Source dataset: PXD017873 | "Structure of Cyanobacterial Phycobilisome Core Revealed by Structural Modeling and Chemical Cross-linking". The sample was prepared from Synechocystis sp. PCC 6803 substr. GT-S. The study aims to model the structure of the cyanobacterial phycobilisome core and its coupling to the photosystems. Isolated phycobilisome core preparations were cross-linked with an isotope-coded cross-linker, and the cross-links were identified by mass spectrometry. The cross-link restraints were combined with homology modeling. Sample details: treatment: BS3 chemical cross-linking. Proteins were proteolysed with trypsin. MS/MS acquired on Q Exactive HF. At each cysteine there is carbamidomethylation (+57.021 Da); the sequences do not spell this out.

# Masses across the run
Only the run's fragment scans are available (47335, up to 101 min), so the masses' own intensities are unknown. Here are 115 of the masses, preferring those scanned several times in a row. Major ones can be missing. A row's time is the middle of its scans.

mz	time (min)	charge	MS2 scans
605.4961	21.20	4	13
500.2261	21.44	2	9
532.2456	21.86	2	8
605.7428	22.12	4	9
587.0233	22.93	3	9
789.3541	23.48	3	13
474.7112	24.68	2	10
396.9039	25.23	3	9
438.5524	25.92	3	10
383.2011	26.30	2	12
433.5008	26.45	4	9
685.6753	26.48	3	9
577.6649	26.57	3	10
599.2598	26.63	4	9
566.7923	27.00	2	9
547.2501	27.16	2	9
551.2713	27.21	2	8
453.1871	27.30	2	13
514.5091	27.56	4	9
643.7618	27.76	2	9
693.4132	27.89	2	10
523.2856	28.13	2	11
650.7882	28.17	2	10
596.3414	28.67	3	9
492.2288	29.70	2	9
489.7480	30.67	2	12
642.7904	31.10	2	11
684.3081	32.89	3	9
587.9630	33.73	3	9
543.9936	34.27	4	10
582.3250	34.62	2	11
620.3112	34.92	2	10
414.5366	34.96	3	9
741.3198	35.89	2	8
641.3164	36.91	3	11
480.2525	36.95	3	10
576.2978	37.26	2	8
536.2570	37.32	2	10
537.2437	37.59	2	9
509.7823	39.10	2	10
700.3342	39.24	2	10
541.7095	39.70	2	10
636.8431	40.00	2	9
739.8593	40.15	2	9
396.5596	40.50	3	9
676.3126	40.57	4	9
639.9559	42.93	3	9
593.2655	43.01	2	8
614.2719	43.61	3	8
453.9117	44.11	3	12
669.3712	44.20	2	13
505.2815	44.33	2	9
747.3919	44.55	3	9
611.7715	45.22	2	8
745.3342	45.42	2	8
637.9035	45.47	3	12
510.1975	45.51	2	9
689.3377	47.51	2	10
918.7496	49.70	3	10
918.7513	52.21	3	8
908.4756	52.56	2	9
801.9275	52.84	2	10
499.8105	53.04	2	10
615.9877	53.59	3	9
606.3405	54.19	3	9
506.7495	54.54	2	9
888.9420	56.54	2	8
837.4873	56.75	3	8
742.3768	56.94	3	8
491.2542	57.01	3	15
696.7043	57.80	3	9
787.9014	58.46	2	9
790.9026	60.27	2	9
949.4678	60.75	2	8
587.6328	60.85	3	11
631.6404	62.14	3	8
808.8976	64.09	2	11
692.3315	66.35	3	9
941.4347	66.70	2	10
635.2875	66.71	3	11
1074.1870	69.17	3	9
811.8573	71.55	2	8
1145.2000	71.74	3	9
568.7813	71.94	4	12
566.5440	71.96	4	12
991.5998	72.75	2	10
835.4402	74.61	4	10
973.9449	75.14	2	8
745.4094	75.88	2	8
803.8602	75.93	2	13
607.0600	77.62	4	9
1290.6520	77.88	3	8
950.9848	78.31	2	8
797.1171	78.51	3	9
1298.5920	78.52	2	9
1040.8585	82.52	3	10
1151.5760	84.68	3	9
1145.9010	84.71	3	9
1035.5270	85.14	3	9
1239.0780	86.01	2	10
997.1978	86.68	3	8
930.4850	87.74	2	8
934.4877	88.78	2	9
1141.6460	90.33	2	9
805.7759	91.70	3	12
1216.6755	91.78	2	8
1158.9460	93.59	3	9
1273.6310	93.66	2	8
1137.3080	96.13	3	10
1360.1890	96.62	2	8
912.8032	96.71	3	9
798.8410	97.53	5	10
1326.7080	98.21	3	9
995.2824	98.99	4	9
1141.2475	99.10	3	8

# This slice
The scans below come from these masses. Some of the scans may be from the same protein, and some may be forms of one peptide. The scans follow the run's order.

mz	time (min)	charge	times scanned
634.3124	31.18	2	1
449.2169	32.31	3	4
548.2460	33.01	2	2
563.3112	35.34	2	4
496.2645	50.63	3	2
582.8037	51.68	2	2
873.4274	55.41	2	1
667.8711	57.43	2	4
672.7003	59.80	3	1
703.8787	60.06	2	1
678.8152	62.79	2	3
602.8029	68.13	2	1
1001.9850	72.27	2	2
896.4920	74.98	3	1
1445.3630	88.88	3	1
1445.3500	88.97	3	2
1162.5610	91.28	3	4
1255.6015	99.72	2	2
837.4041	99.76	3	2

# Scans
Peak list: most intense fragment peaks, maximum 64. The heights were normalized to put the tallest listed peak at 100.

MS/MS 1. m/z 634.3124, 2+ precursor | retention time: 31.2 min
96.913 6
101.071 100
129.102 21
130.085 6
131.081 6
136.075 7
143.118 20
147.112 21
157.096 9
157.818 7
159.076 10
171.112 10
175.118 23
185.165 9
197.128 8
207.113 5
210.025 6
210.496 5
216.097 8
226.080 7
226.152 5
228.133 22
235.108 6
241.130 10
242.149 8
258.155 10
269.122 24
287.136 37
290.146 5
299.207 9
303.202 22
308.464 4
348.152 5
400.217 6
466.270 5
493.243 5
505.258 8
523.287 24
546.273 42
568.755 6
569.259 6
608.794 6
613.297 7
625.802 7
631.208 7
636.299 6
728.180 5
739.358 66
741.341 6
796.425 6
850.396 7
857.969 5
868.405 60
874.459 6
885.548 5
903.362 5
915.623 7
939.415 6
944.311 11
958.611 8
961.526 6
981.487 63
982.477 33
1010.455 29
Proposed sequence: ASQLESEGYGVK (99%)
Protein: Sll0529 protein (sll0529, Q55517)
Matched peaks: imm Q at 101.07, y1-H2O at 129.10, y1-NH3 at 130.09, a2 at 131.08, imm Y at 136.08, y1 at 147.11, int. GV at 157.10, b2 at 159.08, int. SQ at 216.10, int. QL at 242.15, b3-H2O at 269.12, b3 at 287.14, y3 at 303.20, b4 at 400.22, y4 at 466.27, y5 at 523.29, y10-H2O 2+ at 546.27, p-NH3 2+ at 625.80, y7 at 739.36, y8-H2O at 850.40, y8 at 868.41, y9 at 981.49

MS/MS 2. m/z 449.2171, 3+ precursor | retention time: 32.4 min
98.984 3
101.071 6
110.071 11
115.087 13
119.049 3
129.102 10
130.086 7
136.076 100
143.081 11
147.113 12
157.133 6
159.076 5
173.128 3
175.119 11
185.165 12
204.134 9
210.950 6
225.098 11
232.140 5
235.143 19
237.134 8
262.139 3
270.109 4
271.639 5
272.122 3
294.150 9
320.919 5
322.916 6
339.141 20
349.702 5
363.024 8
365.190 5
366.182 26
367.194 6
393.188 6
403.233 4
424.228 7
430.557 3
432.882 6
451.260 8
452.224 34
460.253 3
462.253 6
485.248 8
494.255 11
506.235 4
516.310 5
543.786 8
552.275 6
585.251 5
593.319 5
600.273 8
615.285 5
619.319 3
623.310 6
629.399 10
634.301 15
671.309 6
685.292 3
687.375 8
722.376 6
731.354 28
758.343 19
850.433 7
Proposed sequence: SHNLYPGDSLDK (99%)
Protein: Sll0529 protein (sll0529, Q55517)
Matched peaks: imm H at 110.07, y1-H2O at 129.10, y1-NH3 at 130.09, imm Y at 136.08, y1 at 147.11, b2 at 225.10, y2 at 262.14, int. PGD at 270.11, b3 at 339.14, int. HNL at 365.19, y7 2+ at 366.18, a4 at 424.23, b4 at 452.22, y4 at 462.25, y10-H2O 2+ at 552.28, int. PGDSLD at 585.25, b11 2+ at 600.27, b5 at 615.29, y6 at 634.30, y7 at 731.35

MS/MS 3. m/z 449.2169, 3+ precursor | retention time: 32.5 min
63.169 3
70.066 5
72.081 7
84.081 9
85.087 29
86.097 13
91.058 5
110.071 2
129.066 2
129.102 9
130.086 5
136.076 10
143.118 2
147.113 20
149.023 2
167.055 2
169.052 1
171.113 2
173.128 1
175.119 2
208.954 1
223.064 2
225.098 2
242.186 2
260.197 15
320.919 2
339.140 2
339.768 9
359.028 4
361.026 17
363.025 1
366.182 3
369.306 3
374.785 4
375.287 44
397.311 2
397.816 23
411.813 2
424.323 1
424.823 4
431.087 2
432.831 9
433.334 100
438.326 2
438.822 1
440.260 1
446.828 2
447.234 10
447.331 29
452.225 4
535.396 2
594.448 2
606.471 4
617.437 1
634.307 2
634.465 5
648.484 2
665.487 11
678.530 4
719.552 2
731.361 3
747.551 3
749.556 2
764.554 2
The same precursor as scan 2 and at about the same time. The peaks in common include scan 2's b2, b3, b4, y1, y6, y7 and y7 2+.
Proposed sequence: SHNLYPGDSLDK (85%)
Protein: Sll0529 protein (sll0529, Q55517)
Matched peaks: imm P at 70.07, imm K-NH3 at 84.08, imm L/I at 86.10, imm H at 110.07, y1-H2O at 129.10, y1-NH3 at 130.09, imm Y at 136.08, y1 at 147.11, b2 at 225.10, b3 at 339.14, y7 2+ at 366.18, b4 at 452.23, y6 at 634.31, y7 at 731.36

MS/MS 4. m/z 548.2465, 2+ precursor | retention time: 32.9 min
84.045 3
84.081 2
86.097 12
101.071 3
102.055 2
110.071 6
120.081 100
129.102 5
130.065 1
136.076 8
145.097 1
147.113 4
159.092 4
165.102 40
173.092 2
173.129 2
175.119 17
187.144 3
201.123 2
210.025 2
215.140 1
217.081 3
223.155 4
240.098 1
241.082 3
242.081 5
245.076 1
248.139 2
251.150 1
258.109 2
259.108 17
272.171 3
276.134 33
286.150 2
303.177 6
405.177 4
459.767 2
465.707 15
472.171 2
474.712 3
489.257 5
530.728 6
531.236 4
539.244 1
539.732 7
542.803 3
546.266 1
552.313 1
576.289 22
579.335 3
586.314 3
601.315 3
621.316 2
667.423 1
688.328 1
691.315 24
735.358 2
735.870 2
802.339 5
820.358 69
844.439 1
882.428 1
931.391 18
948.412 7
Proposed sequence: FQEDSWQR (99%)
Protein: Oxygen-dependent coproporphyrinogen-III oxidase (hemF, P72848)
Matched peaks: imm E-H2O at 84.05, imm Q at 101.07, imm E at 102.06, imm F at 120.08, imm W at 159.09, y1 at 175.12, int. ED-CO at 217.08, int. QE-H2O at 240.10, int. ED at 245.08, a2 at 248.14, int. QE at 258.11, b2-NH3 at 259.11, b2 at 276.13, y2-NH3 at 286.15, y2 at 303.18, b3 at 405.18, y7-H2O 2+ at 465.71, y7 2+ at 474.71, y3 at 489.26, p-H2O 2+ at 539.24, p-NH3 2+ at 539.73, y4 at 576.29, y5 at 691.32, y6 at 820.36, y7-NH3 at 931.39, y7 at 948.41

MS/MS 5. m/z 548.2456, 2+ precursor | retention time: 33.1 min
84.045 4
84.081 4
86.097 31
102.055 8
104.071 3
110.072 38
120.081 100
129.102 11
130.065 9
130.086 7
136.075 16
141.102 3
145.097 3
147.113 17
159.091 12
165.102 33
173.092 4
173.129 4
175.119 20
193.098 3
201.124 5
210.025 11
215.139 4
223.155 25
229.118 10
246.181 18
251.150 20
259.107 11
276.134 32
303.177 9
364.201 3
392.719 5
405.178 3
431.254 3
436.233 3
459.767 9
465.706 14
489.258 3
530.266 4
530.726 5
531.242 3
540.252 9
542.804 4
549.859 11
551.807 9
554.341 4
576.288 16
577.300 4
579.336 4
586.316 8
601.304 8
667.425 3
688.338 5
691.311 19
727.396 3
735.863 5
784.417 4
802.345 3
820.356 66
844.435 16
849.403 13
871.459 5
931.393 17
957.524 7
Same precursor as scan 4 and at about the same time. Recurring here: that scan's b2, b3, y1, y2, y3, y4, y5 and y6.
Proposed sequence: FQEDSWQR (99%)
Protein: Oxygen-dependent coproporphyrinogen-III oxidase (hemF, P72848)
Matched peaks: imm E-H2O at 84.05, imm E at 102.06, imm F at 120.08, imm W at 159.09, y1 at 175.12, b2-NH3 at 259.11, b2 at 276.13, y2 at 303.18, b3 at 405.18, y7-H2O 2+ at 465.71, y3 at 489.26, y4 at 576.29, y5 at 691.31, y6-H2O at 802.35, y6 at 820.36, y7-NH3 at 931.39

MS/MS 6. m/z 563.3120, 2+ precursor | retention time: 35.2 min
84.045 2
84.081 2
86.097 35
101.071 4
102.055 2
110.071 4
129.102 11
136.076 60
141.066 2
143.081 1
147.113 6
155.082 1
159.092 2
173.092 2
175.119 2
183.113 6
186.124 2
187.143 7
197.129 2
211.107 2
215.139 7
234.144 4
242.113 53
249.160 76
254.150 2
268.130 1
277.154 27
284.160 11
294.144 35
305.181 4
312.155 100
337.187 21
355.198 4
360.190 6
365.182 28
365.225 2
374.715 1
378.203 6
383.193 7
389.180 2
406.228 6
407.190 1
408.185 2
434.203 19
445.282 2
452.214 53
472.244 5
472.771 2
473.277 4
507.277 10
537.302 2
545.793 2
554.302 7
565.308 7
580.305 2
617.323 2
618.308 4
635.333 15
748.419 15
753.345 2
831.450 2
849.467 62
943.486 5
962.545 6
Proposed sequence: YLTLQTTASK (99%)
Protein: Sll0529 protein (sll0529, Q55517)
Matched peaks: imm Q-NH3 at 84.05, imm K-NH3 at 84.08, imm L/I at 86.10, imm Q at 101.07, y1-H2O at 129.10, imm Y at 136.08, y1 at 147.11, int. TA-H2O at 155.08, int. TA at 173.09, int. LT-CO at 187.14, int. LT-H2O at 197.13, int. LT at 215.14, y2 at 234.14, a2 at 249.16, b2 at 277.15, y3 at 305.18, b3-H2O at 360.19, y7 2+ at 374.72, b3 at 378.20, y4 at 406.23, y9-H2O 2+ at 472.77, b4-H2O at 473.28, y5 at 507.28, p-H2O 2+ at 554.30, y6-H2O at 617.32, y6-NH3 at 618.31, y6 at 635.33, y7 at 748.42, y8-H2O at 831.45, y8 at 849.47, y9 at 962.55

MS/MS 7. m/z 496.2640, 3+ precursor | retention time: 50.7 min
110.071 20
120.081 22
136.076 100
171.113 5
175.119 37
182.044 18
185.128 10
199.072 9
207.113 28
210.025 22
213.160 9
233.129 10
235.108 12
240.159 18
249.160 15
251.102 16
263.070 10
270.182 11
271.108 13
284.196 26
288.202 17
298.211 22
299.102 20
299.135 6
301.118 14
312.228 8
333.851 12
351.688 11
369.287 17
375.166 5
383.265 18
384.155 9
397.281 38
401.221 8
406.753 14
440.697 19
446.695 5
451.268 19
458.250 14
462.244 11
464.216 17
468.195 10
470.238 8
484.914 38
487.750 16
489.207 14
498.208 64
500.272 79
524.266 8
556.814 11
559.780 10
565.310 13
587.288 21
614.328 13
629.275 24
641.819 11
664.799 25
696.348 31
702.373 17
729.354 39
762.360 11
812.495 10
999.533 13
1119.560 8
Proposed sequence: NPYIPTVHLNYR (99%)
Protein: Oxygen-dependent coproporphyrinogen-III oxidase (hemF, P72848)
Matched peaks: imm H at 110.07, imm Y at 136.08, y1 at 175.12, y5 2+ at 351.69, b3 at 375.17, y6 2+ at 401.22, int. TVHL at 451.27, y11 3+ at 458.25, b4-H2O at 470.24, y8 2+ at 500.27, y9 2+ at 556.81, y4 at 565.31, y5 at 702.37, y8 at 999.53

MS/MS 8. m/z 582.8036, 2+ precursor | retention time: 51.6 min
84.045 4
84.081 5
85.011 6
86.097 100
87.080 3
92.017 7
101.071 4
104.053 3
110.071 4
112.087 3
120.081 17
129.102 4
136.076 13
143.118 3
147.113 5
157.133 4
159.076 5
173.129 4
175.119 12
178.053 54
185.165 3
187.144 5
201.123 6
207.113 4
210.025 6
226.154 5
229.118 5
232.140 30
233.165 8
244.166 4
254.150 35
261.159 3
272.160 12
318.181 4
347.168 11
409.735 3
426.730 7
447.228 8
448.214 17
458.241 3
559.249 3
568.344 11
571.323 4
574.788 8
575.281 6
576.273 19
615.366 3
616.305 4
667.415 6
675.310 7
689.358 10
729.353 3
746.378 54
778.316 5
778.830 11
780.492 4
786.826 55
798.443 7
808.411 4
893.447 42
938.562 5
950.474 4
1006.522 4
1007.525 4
Proposed sequence: GTIFGLQTN[+0.9840]GR (99%)
Protein: Oxygen-dependent coproporphyrinogen-III oxidase (hemF, P72848)
Matched peaks: imm Q-NH3 at 84.05, imm L/I at 86.10, imm Q at 101.07, imm R-NH3 at 112.09, imm F at 120.08, b2 at 159.08, y1 at 175.12, y2 at 232.14, int. IF-CO at 233.17, a3 at 244.17, b3-H2O at 254.15, int. IF at 261.16, b3 at 272.16, int. IFG at 318.18, y3 at 347.17, y8 2+ at 447.23, y4 at 448.21, b5-H2O at 458.24, y5-NH3 at 559.25, b6-H2O at 571.32, y5 at 576.27, y6 at 689.36, y7-NH3 at 729.35, y7 at 746.38, y8 at 893.45, y9 at 1006.52, y9 13C at 1007.53

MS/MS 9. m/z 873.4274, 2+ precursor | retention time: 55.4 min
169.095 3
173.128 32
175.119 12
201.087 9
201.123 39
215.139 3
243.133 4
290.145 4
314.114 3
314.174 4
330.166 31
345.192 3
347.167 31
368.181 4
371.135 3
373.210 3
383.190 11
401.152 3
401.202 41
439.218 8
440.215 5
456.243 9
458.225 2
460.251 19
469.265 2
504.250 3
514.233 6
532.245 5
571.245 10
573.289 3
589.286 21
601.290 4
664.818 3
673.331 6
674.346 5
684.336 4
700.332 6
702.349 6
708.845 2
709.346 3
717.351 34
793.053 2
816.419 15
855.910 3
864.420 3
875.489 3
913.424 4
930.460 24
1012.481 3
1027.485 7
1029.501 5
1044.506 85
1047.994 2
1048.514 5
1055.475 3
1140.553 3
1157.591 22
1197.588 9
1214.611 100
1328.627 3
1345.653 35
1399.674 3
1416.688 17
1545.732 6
Proposed sequence: SLEAMGINNVQELGDR (99%)
Protein: Sll0529 protein (sll0529, Q55517)
Matched peaks: a2 at 173.13, y1 at 175.12, int. EA at 201.09, b2 at 201.12, int. LE-CO at 215.14, int. LE at 243.13, y2 at 290.15, b3 at 330.17, y3 at 347.17, a4 at 373.21, b4-H2O at 383.19, b4 at 401.20, y4 at 460.25, a5 at 504.25, b5-H2O at 514.23, b5 at 532.25, y12-NH3 2+ at 664.82, y12 2+ at 673.33, b7-H2O at 684.34, y6-NH3 at 700.33, b7 at 702.35, y13 2+ at 708.85, y13 2+ 13C at 709.35, y6 at 717.35, y7 at 816.42, p-H2O 2+ at 864.42, y8 at 930.46, b10-NH3 at 1012.48, y9-NH3 at 1027.49, b10 at 1029.50, y9 at 1044.51, y10 at 1157.59, y11-NH3 at 1197.59, y11 at 1214.61, y12-NH3 at 1328.63, y12 at 1345.65, y13 at 1416.69, y14 at 1545.73

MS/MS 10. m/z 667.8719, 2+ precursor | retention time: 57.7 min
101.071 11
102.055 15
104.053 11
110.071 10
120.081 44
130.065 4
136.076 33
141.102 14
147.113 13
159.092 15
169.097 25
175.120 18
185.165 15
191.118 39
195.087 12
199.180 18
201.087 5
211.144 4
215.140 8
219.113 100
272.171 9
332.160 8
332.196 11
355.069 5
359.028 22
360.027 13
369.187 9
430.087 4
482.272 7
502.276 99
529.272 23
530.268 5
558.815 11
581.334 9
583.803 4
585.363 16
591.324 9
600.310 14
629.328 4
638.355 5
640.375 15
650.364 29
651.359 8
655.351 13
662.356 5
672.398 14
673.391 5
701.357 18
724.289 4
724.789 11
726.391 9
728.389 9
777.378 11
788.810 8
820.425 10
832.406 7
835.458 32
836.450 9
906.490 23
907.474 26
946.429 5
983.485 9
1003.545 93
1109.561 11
Proposed sequence: AFLPAYSPIVEK (99%)
Protein: Oxygen-dependent coproporphyrinogen-III oxidase (hemF, P72848)
Matched peaks: imm E at 102.06, imm F at 120.08, imm Y at 136.08, int. PA-CO at 141.10, y1 at 147.11, int. PA at 169.10, a2 at 191.12, int. LP at 211.14, b2 at 219.11, int. PAY at 332.16, b3 at 332.20, b5-H2O at 482.27, y9 2+ at 502.28, y10 2+ at 558.82, y5 at 585.36, int. PAYSPI at 629.33, y6 at 672.40, y7 at 835.46, y8 at 906.49, y9 at 1003.55

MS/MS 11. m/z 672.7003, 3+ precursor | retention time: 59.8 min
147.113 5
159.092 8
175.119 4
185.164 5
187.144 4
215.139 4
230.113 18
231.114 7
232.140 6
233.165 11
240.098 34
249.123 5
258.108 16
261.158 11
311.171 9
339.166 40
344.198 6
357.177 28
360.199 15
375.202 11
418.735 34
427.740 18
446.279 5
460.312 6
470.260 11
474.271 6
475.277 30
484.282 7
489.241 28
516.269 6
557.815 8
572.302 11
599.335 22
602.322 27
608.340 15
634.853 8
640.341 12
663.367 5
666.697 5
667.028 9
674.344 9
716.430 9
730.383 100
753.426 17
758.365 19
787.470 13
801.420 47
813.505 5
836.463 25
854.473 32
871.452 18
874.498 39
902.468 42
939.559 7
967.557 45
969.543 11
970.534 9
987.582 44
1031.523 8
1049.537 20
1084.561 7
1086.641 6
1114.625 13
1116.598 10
Proposed sequence: RPTPSTITLFTAGALEQGR (99%)
Protein: Sll0529 protein (sll0529, Q55517)
Matched peaks: y1 at 175.12, int. TI-CO at 187.14, int. TI at 215.14, int. TAG at 230.11, int. FT-H2O at 231.11, y2 at 232.14, int. EQ-H2O at 240.10, int. FT at 249.12, int. EQ at 258.11, y3 at 360.20, b8-H2O 2+ at 418.74, b8 2+ at 427.74, b9-H2O 2+ at 475.28, b9 2+ at 484.28, y4 at 489.24, y10-H2O 2+ at 516.27, b10 2+ at 557.82, b11-H2O 2+ at 599.34, y5 at 602.32, b11 2+ at 608.34, b12-H2O 2+ at 634.85, b6 at 640.34, b13-H2O 2+ at 663.37, p-H2O 3+ at 666.70, p-NH3 3+ at 667.03, y7 at 730.38, b7 at 753.43, y8 at 801.42, b8-H2O at 836.46, b8 at 854.47, y9 at 902.47, a9 at 939.56, b9 at 967.56, y10-H2O at 1031.52, y10 at 1049.54, b10 at 1114.63
Likely interfering peptide: IFNVLGEPVDNK (2+), giving y1 at 147.11, b2 at 261.16, b3 at 375.20, b4 at 474.27, y5 at 572.30, y7 at 758.37, y8 at 871.45, b9 at 969.54, b10 at 1084.56

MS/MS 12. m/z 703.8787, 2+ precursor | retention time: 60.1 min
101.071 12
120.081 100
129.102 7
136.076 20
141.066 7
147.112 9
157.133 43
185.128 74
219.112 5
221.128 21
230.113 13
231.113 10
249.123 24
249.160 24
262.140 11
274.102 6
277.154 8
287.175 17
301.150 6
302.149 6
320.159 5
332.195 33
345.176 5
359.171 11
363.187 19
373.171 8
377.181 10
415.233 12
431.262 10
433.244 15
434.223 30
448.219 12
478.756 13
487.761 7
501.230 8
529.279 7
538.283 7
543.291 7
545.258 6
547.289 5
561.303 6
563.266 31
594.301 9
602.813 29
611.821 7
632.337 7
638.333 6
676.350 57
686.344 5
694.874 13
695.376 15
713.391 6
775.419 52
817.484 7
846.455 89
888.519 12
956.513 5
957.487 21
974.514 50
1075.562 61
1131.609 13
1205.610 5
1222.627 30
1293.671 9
Proposed sequence: LAFTQAVLEATDK (99%)
Protein: Sll0529 protein (sll0529, Q55517)
Matched peaks: imm Q at 101.07, imm F at 120.08, y1-H2O at 129.10, y1 at 147.11, a2 at 157.13, b2 at 185.13, int. AF at 219.11, int. FT-CO at 221.13, int. TQ at 230.11, int. FT-H2O at 231.11, int. FT at 249.12, y2 at 262.14, int. TQA at 301.15, int. AFT-H2O at 302.15, int. AFT at 320.16, b3 at 332.20, y3-H2O at 345.18, int. FTQ-H2O at 359.17, y3 at 363.19, int. FTQ at 377.18, b4-H2O at 415.23, b4 at 433.24, y4 at 434.22, int. AFTQ at 448.22, y9-H2O 2+ at 478.76, y9 2+ at 487.76, y10-H2O 2+ at 529.28, y10 2+ at 538.28, b5-H2O at 543.29, y5-H2O at 545.26, b5 at 561.30, y5 at 563.27, y11-H2O 2+ at 602.81, y11 2+ at 611.82, b6 at 632.34, y12-H2O 2+ at 638.33, y6 at 676.35, p-H2O 2+ at 694.87, p-H2O 2+ 13C at 695.38, b7-H2O at 713.39, y7 at 775.42, y8 at 846.46, b9-NH3 at 956.51, y9-NH3 at 957.49, y9 at 974.51, y10 at 1075.56, y11-NH3 at 1205.61, y11 at 1222.63, y12 at 1293.67

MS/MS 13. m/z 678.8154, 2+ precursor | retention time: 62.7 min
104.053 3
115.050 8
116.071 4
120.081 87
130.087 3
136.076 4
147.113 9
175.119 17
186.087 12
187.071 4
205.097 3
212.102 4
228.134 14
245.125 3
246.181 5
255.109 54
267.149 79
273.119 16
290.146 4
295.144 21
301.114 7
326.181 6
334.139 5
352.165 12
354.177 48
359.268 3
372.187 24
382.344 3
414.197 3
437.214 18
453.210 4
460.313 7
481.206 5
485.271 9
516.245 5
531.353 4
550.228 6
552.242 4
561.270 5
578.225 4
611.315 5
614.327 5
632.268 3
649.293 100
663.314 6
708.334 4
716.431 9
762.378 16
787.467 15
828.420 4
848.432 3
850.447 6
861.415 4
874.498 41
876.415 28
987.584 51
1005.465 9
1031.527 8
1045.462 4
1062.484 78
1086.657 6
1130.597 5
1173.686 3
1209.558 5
Proposed sequence: FFGENLPDFDR (99%)
Protein: Sll0529 protein (sll0529, Q55517)
Matched peaks: imm F at 120.08, y1 at 175.12, int. GE at 187.07, int. FG at 205.10, int. NL at 228.13, a2 at 267.15, y2-NH3 at 273.12, y2 at 290.15, b2 at 295.14, int. GEN at 301.11, int. FGE at 334.14, b3 at 352.17, int. GENL at 414.20, y3 at 437.21, a4 at 453.21, b4 at 481.21, y4 at 552.24, b5-NH3 at 578.23, y5-NH3 at 632.27, y5 at 649.29, b6 at 708.33, y6 at 762.38, y7 at 876.42, y8 at 1005.47, y9-NH3 at 1045.46, y9 at 1062.48, y10 at 1209.56

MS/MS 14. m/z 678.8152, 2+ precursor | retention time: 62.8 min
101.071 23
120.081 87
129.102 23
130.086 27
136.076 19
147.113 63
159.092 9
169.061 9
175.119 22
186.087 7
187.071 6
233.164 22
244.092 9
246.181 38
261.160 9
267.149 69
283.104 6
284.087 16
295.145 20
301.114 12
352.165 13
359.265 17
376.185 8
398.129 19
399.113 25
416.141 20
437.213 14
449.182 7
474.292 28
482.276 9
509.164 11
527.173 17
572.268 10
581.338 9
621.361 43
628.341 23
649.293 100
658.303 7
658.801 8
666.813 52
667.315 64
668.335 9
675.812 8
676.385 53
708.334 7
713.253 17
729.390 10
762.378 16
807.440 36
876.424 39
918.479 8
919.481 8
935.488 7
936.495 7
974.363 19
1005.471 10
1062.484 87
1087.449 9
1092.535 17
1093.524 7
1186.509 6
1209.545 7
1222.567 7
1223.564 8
The same precursor as scan 13 and at about the same time. Shared peaks include scan 13's y1, y3, y5, y6, y7, y8, y9 and y10.
Proposed sequence: FFGENLPDFDR (99%)
Protein: Sll0529 protein (sll0529, Q55517)
Matched peaks: imm F at 120.08, y1 at 175.12, a2 at 267.15, int. GEN-H2O at 283.10, b2 at 295.15, int. GEN at 301.11, b3 at 352.17, y3 at 437.21, y5 at 649.29, b6 at 708.33, y6 at 762.38, y7 at 876.42, y8 at 1005.47, y9 at 1062.48, y10 at 1209.55

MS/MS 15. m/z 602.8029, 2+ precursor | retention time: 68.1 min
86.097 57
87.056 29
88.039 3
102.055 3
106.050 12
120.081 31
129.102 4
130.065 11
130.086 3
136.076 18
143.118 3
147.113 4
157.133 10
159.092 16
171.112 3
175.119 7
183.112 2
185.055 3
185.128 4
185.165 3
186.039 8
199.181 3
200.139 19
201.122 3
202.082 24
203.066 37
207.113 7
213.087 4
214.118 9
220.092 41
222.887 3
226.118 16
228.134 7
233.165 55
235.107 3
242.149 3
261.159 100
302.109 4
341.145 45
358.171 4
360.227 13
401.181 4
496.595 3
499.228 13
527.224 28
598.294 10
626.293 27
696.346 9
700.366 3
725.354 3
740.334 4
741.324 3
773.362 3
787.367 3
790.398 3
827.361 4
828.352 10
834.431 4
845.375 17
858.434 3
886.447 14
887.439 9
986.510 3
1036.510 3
Proposed sequence: FLVPQDWVNS (99%)
Protein: Oxygen-dependent coproporphyrinogen-III oxidase (hemF, P72848)
Matched peaks: imm L/I at 86.10, imm N at 87.06, y1-H2O at 88.04, y1 at 106.05, imm F at 120.08, imm W at 159.09, y2-H2O at 202.08, y2-NH3 at 203.07, int. VN at 214.12, y2 at 220.09, int. PQ at 226.12, a2 at 233.17, b2 at 261.16, int. PQD at 341.15, b3 at 360.23, int. DWV at 401.18, int. PQDW at 527.22, int. PQDWV at 626.29, b6 at 700.37, int. PQDWVN at 740.33, y7-H2O at 827.36, y7-NH3 at 828.35, y7 at 845.38, b7 at 886.45

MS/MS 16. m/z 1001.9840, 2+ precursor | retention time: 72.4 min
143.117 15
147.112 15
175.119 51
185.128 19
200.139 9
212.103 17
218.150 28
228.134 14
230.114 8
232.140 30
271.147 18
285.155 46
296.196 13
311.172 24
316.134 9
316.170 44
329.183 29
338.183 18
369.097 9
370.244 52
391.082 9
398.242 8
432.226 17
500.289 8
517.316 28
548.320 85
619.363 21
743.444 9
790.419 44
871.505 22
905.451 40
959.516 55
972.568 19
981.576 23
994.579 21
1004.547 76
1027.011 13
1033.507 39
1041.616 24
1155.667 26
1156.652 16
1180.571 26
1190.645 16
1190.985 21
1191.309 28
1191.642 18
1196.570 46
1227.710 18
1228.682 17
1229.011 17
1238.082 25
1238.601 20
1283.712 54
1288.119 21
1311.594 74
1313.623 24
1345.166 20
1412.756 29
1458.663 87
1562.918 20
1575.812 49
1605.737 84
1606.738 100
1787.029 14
Proposed sequence: GIGGIFFDYQDGNAPLYR (99%)
Protein: Oxygen-dependent coproporphyrinogen-III oxidase (hemF, P72848)
Matched peaks: a2 at 143.12, y1 at 175.12, a3 at 200.14, b3 at 228.13, b4 at 285.16, y2 at 338.18, a5 at 370.24, b5 at 398.24, y4 at 548.32, y5 at 619.36, y7 at 790.42, y8 at 905.45, y9 at 1033.51, y10 at 1196.57, y11 at 1311.59, y12 at 1458.66, y13 at 1605.74, y13 13C at 1606.74

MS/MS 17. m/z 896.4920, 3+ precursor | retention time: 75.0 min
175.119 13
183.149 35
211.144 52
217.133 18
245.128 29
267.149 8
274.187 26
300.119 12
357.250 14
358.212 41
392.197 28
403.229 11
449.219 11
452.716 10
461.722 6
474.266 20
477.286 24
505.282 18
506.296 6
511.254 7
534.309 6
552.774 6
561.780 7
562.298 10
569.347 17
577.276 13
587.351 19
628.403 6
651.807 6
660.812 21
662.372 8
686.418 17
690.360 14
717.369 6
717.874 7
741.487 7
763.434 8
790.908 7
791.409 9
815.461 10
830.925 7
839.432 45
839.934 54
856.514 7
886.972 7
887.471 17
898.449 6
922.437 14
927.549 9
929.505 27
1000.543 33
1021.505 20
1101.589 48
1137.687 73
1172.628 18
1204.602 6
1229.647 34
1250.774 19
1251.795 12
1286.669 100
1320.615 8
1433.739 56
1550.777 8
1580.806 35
Proposed sequence: SHGGPASQTVVTESVLPLADLGTLPLK (90%)
Protein: Sll0529 protein (sll0529, Q55517)
Matched peaks: y3 at 357.25, b10-H2O 2+ at 452.72, b10 2+ at 461.72, b11 2+ at 511.25, b12-H2O 2+ at 552.77, b12 2+ at 561.78, y11 2+ at 569.35, y6 at 628.40, b14-H2O 2+ at 660.81, y7 at 741.49, y8 at 856.51, b10 at 922.44, y9 at 927.55, b11 at 1021.51, y11 at 1137.69, y12 at 1250.77, b14-H2O at 1320.62, b16 at 1550.78
Likely interfering peptide: LPFFGGATANEVLAEVR (2+), giving y1 at 175.12, b2 at 211.14, y2 at 274.19, b3 at 358.21, y3 at 403.23, y4 at 474.27, b4 at 505.28, b5 at 562.30, y5 at 587.35, y6 at 686.42, b7 at 690.36, b8 at 791.41, y7 at 815.46, y8 at 929.51, y9 at 1000.54, y10 at 1101.59, y11 at 1172.63, b12 at 1204.60, y12 at 1229.65, y13 at 1286.67, y14 at 1433.74, y15 at 1580.81

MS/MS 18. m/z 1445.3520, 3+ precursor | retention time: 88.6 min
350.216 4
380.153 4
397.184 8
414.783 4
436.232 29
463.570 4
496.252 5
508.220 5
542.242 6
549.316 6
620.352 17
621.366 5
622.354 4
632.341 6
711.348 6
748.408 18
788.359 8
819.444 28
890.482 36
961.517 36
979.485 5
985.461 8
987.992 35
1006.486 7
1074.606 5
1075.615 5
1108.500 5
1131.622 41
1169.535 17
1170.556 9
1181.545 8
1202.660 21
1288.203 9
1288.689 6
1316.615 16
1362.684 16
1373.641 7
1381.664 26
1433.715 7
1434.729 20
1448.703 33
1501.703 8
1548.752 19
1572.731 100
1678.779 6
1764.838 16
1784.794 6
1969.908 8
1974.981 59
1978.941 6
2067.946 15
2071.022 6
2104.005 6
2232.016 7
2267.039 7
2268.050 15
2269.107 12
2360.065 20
Proposed sequence: IVHPTVDEDYFQQPNGQVYEPLSEDACAGLAAAQALFGGR (99%)
Protein: Sll0529 protein (sll0529, Q55517)
Matched peaks: b3 at 350.22, int. QPNG at 397.18, y4 at 436.23, int. PNGQV at 496.25, int. PTVDE at 542.24, y5 at 549.32, y6 at 620.35, y7 at 748.41, y8 at 819.44, y9 at 890.48, y10 at 961.52, y20-NH3 2+ at 979.49, y20 2+ at 987.99, b9 at 1006.49, y11 at 1074.61, y11 13C at 1075.62, y12 at 1131.62, b10 at 1169.54, y13 at 1202.66, b11 at 1316.62, y14 at 1362.68, y27 2+ at 1381.66, y15 at 1433.72, y16 at 1548.75, b13 at 1572.73, b30-NH3 2+ at 1678.78, y18 at 1764.84, b33-H2O 2+ at 1784.79, y20 at 1974.98, b18 at 2067.95, y21 at 2104.01, y22 at 2267.04, y22 13C at 2268.05, b20 at 2360.07

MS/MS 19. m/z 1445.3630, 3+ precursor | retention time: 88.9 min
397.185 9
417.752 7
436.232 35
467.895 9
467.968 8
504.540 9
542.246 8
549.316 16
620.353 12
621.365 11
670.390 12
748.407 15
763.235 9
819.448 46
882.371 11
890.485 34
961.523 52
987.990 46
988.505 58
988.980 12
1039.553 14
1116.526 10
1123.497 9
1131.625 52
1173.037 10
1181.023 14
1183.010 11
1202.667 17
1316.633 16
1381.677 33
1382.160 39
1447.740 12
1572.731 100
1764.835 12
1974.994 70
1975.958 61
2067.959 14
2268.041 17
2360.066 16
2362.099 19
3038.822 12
Same precursor as scan 18 and at about the same time. The peaks in common include scan 18's y9, y10, y12, y13, y18, y20, y20 2+ and y27 2+.
Proposed sequence: IVHPTVDEDYFQQPNGQVYEPLSEDACAGLAAAQALFGGR (90%)
Protein: Sll0529 protein (sll0529, Q55517)
Matched peaks: int. QPNG at 397.19, y4 at 436.23, int. PTVDE at 542.25, y5 at 549.32, y6 at 620.35, y7 at 748.41, y8 at 819.45, y9 at 890.49, y10 at 961.52, y20 2+ at 987.99, y12 at 1131.63, y13 at 1202.67, b11 at 1316.63, y27 2+ at 1381.68, b13 at 1572.73, y18 at 1764.84, y20 at 1974.99, b18 at 2067.96, b20 at 2360.07

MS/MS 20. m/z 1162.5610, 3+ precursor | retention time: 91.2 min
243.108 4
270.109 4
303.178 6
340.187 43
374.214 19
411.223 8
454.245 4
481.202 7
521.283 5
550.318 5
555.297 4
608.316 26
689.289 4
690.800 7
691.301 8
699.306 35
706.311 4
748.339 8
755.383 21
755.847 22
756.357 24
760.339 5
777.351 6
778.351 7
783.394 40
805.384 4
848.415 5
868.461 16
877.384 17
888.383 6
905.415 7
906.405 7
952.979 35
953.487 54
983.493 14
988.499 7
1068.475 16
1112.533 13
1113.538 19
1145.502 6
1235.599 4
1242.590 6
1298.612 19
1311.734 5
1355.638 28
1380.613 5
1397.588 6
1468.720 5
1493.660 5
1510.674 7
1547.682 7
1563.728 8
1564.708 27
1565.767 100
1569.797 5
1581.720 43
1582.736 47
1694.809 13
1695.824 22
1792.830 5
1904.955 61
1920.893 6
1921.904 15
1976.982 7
Proposed sequence: GPDPNGPAAQYSNQLAPIEPLGWEDLFSFAQR (99%)
Protein: Oxygen-dependent coproporphyrinogen-III oxidase (hemF, P72848)
Matched peaks: int. NQ at 243.11, b3 at 270.11, y2 at 303.18, int. PIE at 340.19, y3 at 374.21, int. APIE at 411.22, int. PLGW at 454.25, b5 at 481.20, y4 at 521.28, y5 at 608.32, b8-NH3 at 689.29, b8 at 706.31, y6 at 755.38, b9 at 777.35, y13 2+ at 783.39, y7 at 868.46, b10-NH3 at 888.38, b10 at 905.42, y16 2+ at 952.98, y16 2+ 13C at 953.49, y8 at 983.49, y17 2+ at 988.50, b11 at 1068.48, y9 at 1112.53, y10 at 1298.61, y11 at 1355.64, b14 at 1397.59, y12 at 1468.72, b15-NH3 at 1493.66, b15 at 1510.67, b16-H2O at 1563.73, b16-NH3 at 1564.71, y13 at 1565.77, b16 at 1581.72, b16 13C at 1582.74, y14 at 1694.81, y14 13C at 1695.82, y16 at 1904.96, b19 at 1920.89

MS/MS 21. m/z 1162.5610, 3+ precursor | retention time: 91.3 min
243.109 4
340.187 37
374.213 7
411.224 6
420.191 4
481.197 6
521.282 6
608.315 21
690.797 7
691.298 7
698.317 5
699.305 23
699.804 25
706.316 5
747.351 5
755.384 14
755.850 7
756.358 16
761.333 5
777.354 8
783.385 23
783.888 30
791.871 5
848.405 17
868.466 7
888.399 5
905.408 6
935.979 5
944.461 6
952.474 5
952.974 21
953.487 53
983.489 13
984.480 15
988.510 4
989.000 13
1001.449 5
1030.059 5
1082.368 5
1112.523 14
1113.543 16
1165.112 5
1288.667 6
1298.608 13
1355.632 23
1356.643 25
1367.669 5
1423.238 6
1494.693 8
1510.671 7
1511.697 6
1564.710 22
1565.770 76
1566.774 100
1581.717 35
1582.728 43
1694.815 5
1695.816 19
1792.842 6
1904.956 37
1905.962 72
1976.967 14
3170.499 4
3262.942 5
The same precursor as scan 20 and at about the same time. The peaks in common include that scan's y10, y11, y13, y13 2+, y14, y16, y16 2+ and y17 2+.
Proposed sequence: GPDPNGPAAQYSNQLAPIEPLGWEDLFSFAQR (99%)
Protein: Oxygen-dependent coproporphyrinogen-III oxidase (hemF, P72848)
Matched peaks: int. PIE at 340.19, y3 at 374.21, int. APIE at 411.22, b5 at 481.20, y4 at 521.28, y5 at 608.32, int. PLGWED at 698.32, b8 at 706.32, y6 at 755.38, b9 at 777.35, y13 2+ at 783.39, y13 2+ 13C at 783.89, y7 at 868.47, b10-NH3 at 888.40, b10 at 905.41, y16-NH3 2+ at 944.46, y16 2+ at 952.97, y8 at 983.49, y17 2+ at 988.51, y9 at 1112.52, y10 at 1298.61, y11 at 1355.63, y11 13C at 1356.64, b15 at 1510.67, b16-NH3 at 1564.71, y13 at 1565.77, y13 13C at 1566.77, b16 at 1581.72, b16 13C at 1582.73, y14 at 1694.82, y16 at 1904.96, y16 13C at 1905.96

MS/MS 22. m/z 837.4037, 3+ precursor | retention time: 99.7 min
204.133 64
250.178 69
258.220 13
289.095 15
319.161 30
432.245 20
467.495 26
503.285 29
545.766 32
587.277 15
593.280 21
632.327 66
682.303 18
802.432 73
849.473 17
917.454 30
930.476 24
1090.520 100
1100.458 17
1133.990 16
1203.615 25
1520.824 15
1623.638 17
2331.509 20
Proposed sequence: VSQFMQTLQDEICQGLEALDGK (90%)
Protein: Oxygen-dependent coproporphyrinogen-III oxidase (hemF, P72848)
Matched peaks: y2 at 204.13, int. CQ at 289.10, y3 at 319.16, y4 at 432.25, y5 at 503.29, y10 2+ at 545.77, b5 at 593.28, y6 at 632.33, y8 at 802.43, b8-H2O at 917.45, y9 at 930.48, y10 at 1090.52, y11 at 1203.62

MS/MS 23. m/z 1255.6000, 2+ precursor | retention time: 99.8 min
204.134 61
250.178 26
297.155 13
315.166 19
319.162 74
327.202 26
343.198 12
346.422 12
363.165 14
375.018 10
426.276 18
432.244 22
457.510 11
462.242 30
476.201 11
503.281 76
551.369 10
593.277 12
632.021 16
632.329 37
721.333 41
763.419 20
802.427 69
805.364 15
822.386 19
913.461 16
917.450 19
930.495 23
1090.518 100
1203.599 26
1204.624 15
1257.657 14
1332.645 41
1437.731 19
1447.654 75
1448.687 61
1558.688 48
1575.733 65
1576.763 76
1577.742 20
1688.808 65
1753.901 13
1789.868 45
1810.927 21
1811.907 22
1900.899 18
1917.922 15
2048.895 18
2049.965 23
Same neutral mass as scan 22, at another charge and at about the same time. Recurring here: scan 22's y3, y4, y5, y6, y8, y9, y10 and y11.
Proposed sequence: VSQFMQTLQDEICQGLEALDGK (99%)
Protein: Oxygen-dependent coproporphyrinogen-III oxidase (hemF, P72848)
Matched peaks: y2 at 204.13, b3-H2O at 297.16, b3 at 315.17, y3 at 319.16, int. QTL at 343.20, int. SQF at 363.17, y4 at 432.24, b4 at 462.24, y5 at 503.28, b5 at 593.28, y6 at 632.33, b6 at 721.33, y8 at 802.43, b7-NH3 at 805.36, b7 at 822.39, y9-NH3 at 913.46, b8-H2O at 917.45, y9 at 930.50, y10 at 1090.52, y11 at 1203.60, y12 at 1332.65, y13 at 1447.65, y14-NH3 at 1558.69, y14 at 1575.73, y15 at 1688.81, y16 at 1789.87, y17-NH3 at 1900.90, y17 at 1917.92

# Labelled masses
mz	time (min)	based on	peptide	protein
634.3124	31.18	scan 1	ASQLESEGYGVK	Sll0529 protein (Q55517)
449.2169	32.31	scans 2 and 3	SHNLYPGDSLDK	Sll0529 protein (Q55517)
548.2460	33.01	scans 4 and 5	FQEDSWQR	hemF
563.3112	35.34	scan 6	YLTLQTTASK	Sll0529 protein (Q55517)
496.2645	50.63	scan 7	NPYIPTVHLNYR	hemF
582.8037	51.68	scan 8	GTIFGLQTN[+0.9840]GR	hemF
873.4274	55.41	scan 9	SLEAMGINNVQELGDR	Sll0529 protein (Q55517)
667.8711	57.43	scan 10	AFLPAYSPIVEK	hemF
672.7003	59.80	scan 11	RPTPSTITLFTAGALEQGR	Sll0529 protein (Q55517)
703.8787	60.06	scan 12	LAFTQAVLEATDK	Sll0529 protein (Q55517)
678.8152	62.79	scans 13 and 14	FFGENLPDFDR	Sll0529 protein (Q55517)
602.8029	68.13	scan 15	FLVPQDWVNS	hemF
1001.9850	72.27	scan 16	GIGGIFFDYQDGNAPLYR	hemF
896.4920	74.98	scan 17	SHGGPASQTVVTESVLPLADLGTLPLK	Sll0529 protein (Q55517)
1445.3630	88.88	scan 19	IVHPTVDEDYFQQPNGQVYEPLSEDACAGLAAAQALFGGR	Sll0529 protein (Q55517)
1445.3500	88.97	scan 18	IVHPTVDEDYFQQPNGQVYEPLSEDACAGLAAAQALFGGR	Sll0529 protein (Q55517)
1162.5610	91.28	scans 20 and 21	GPDPNGPAAQYSNQLAPIEPLGWEDLFSFAQR	hemF
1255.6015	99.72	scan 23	VSQFMQTLQDEICQGLEALDGK	hemF
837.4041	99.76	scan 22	VSQFMQTLQDEICQGLEALDGK	hemF

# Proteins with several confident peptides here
- Scans 1, 2, 3, 6, 9, 11, 12, 13, 14, 17, 18 and 19: 9 peptides of Sll0529 protein (sll0529, Q55517). These scans cover residues 16-26, 61-70, 116-131, 272-284, 314-325, 352-378, 428-467, 496-514 and 618-629 of its 731 residues.
- Scans 4, 5, 7, 8, 10, 15, 16, 20, 21, 22 and 23: 8 peptides of Oxygen-dependent coproporphyrinogen-III oxidase (hemF, P72848). These scans cover residues 24-45, 48-55, 116-127, 193-242, 246-257, 288-298 and 331-340 of its 340 residues.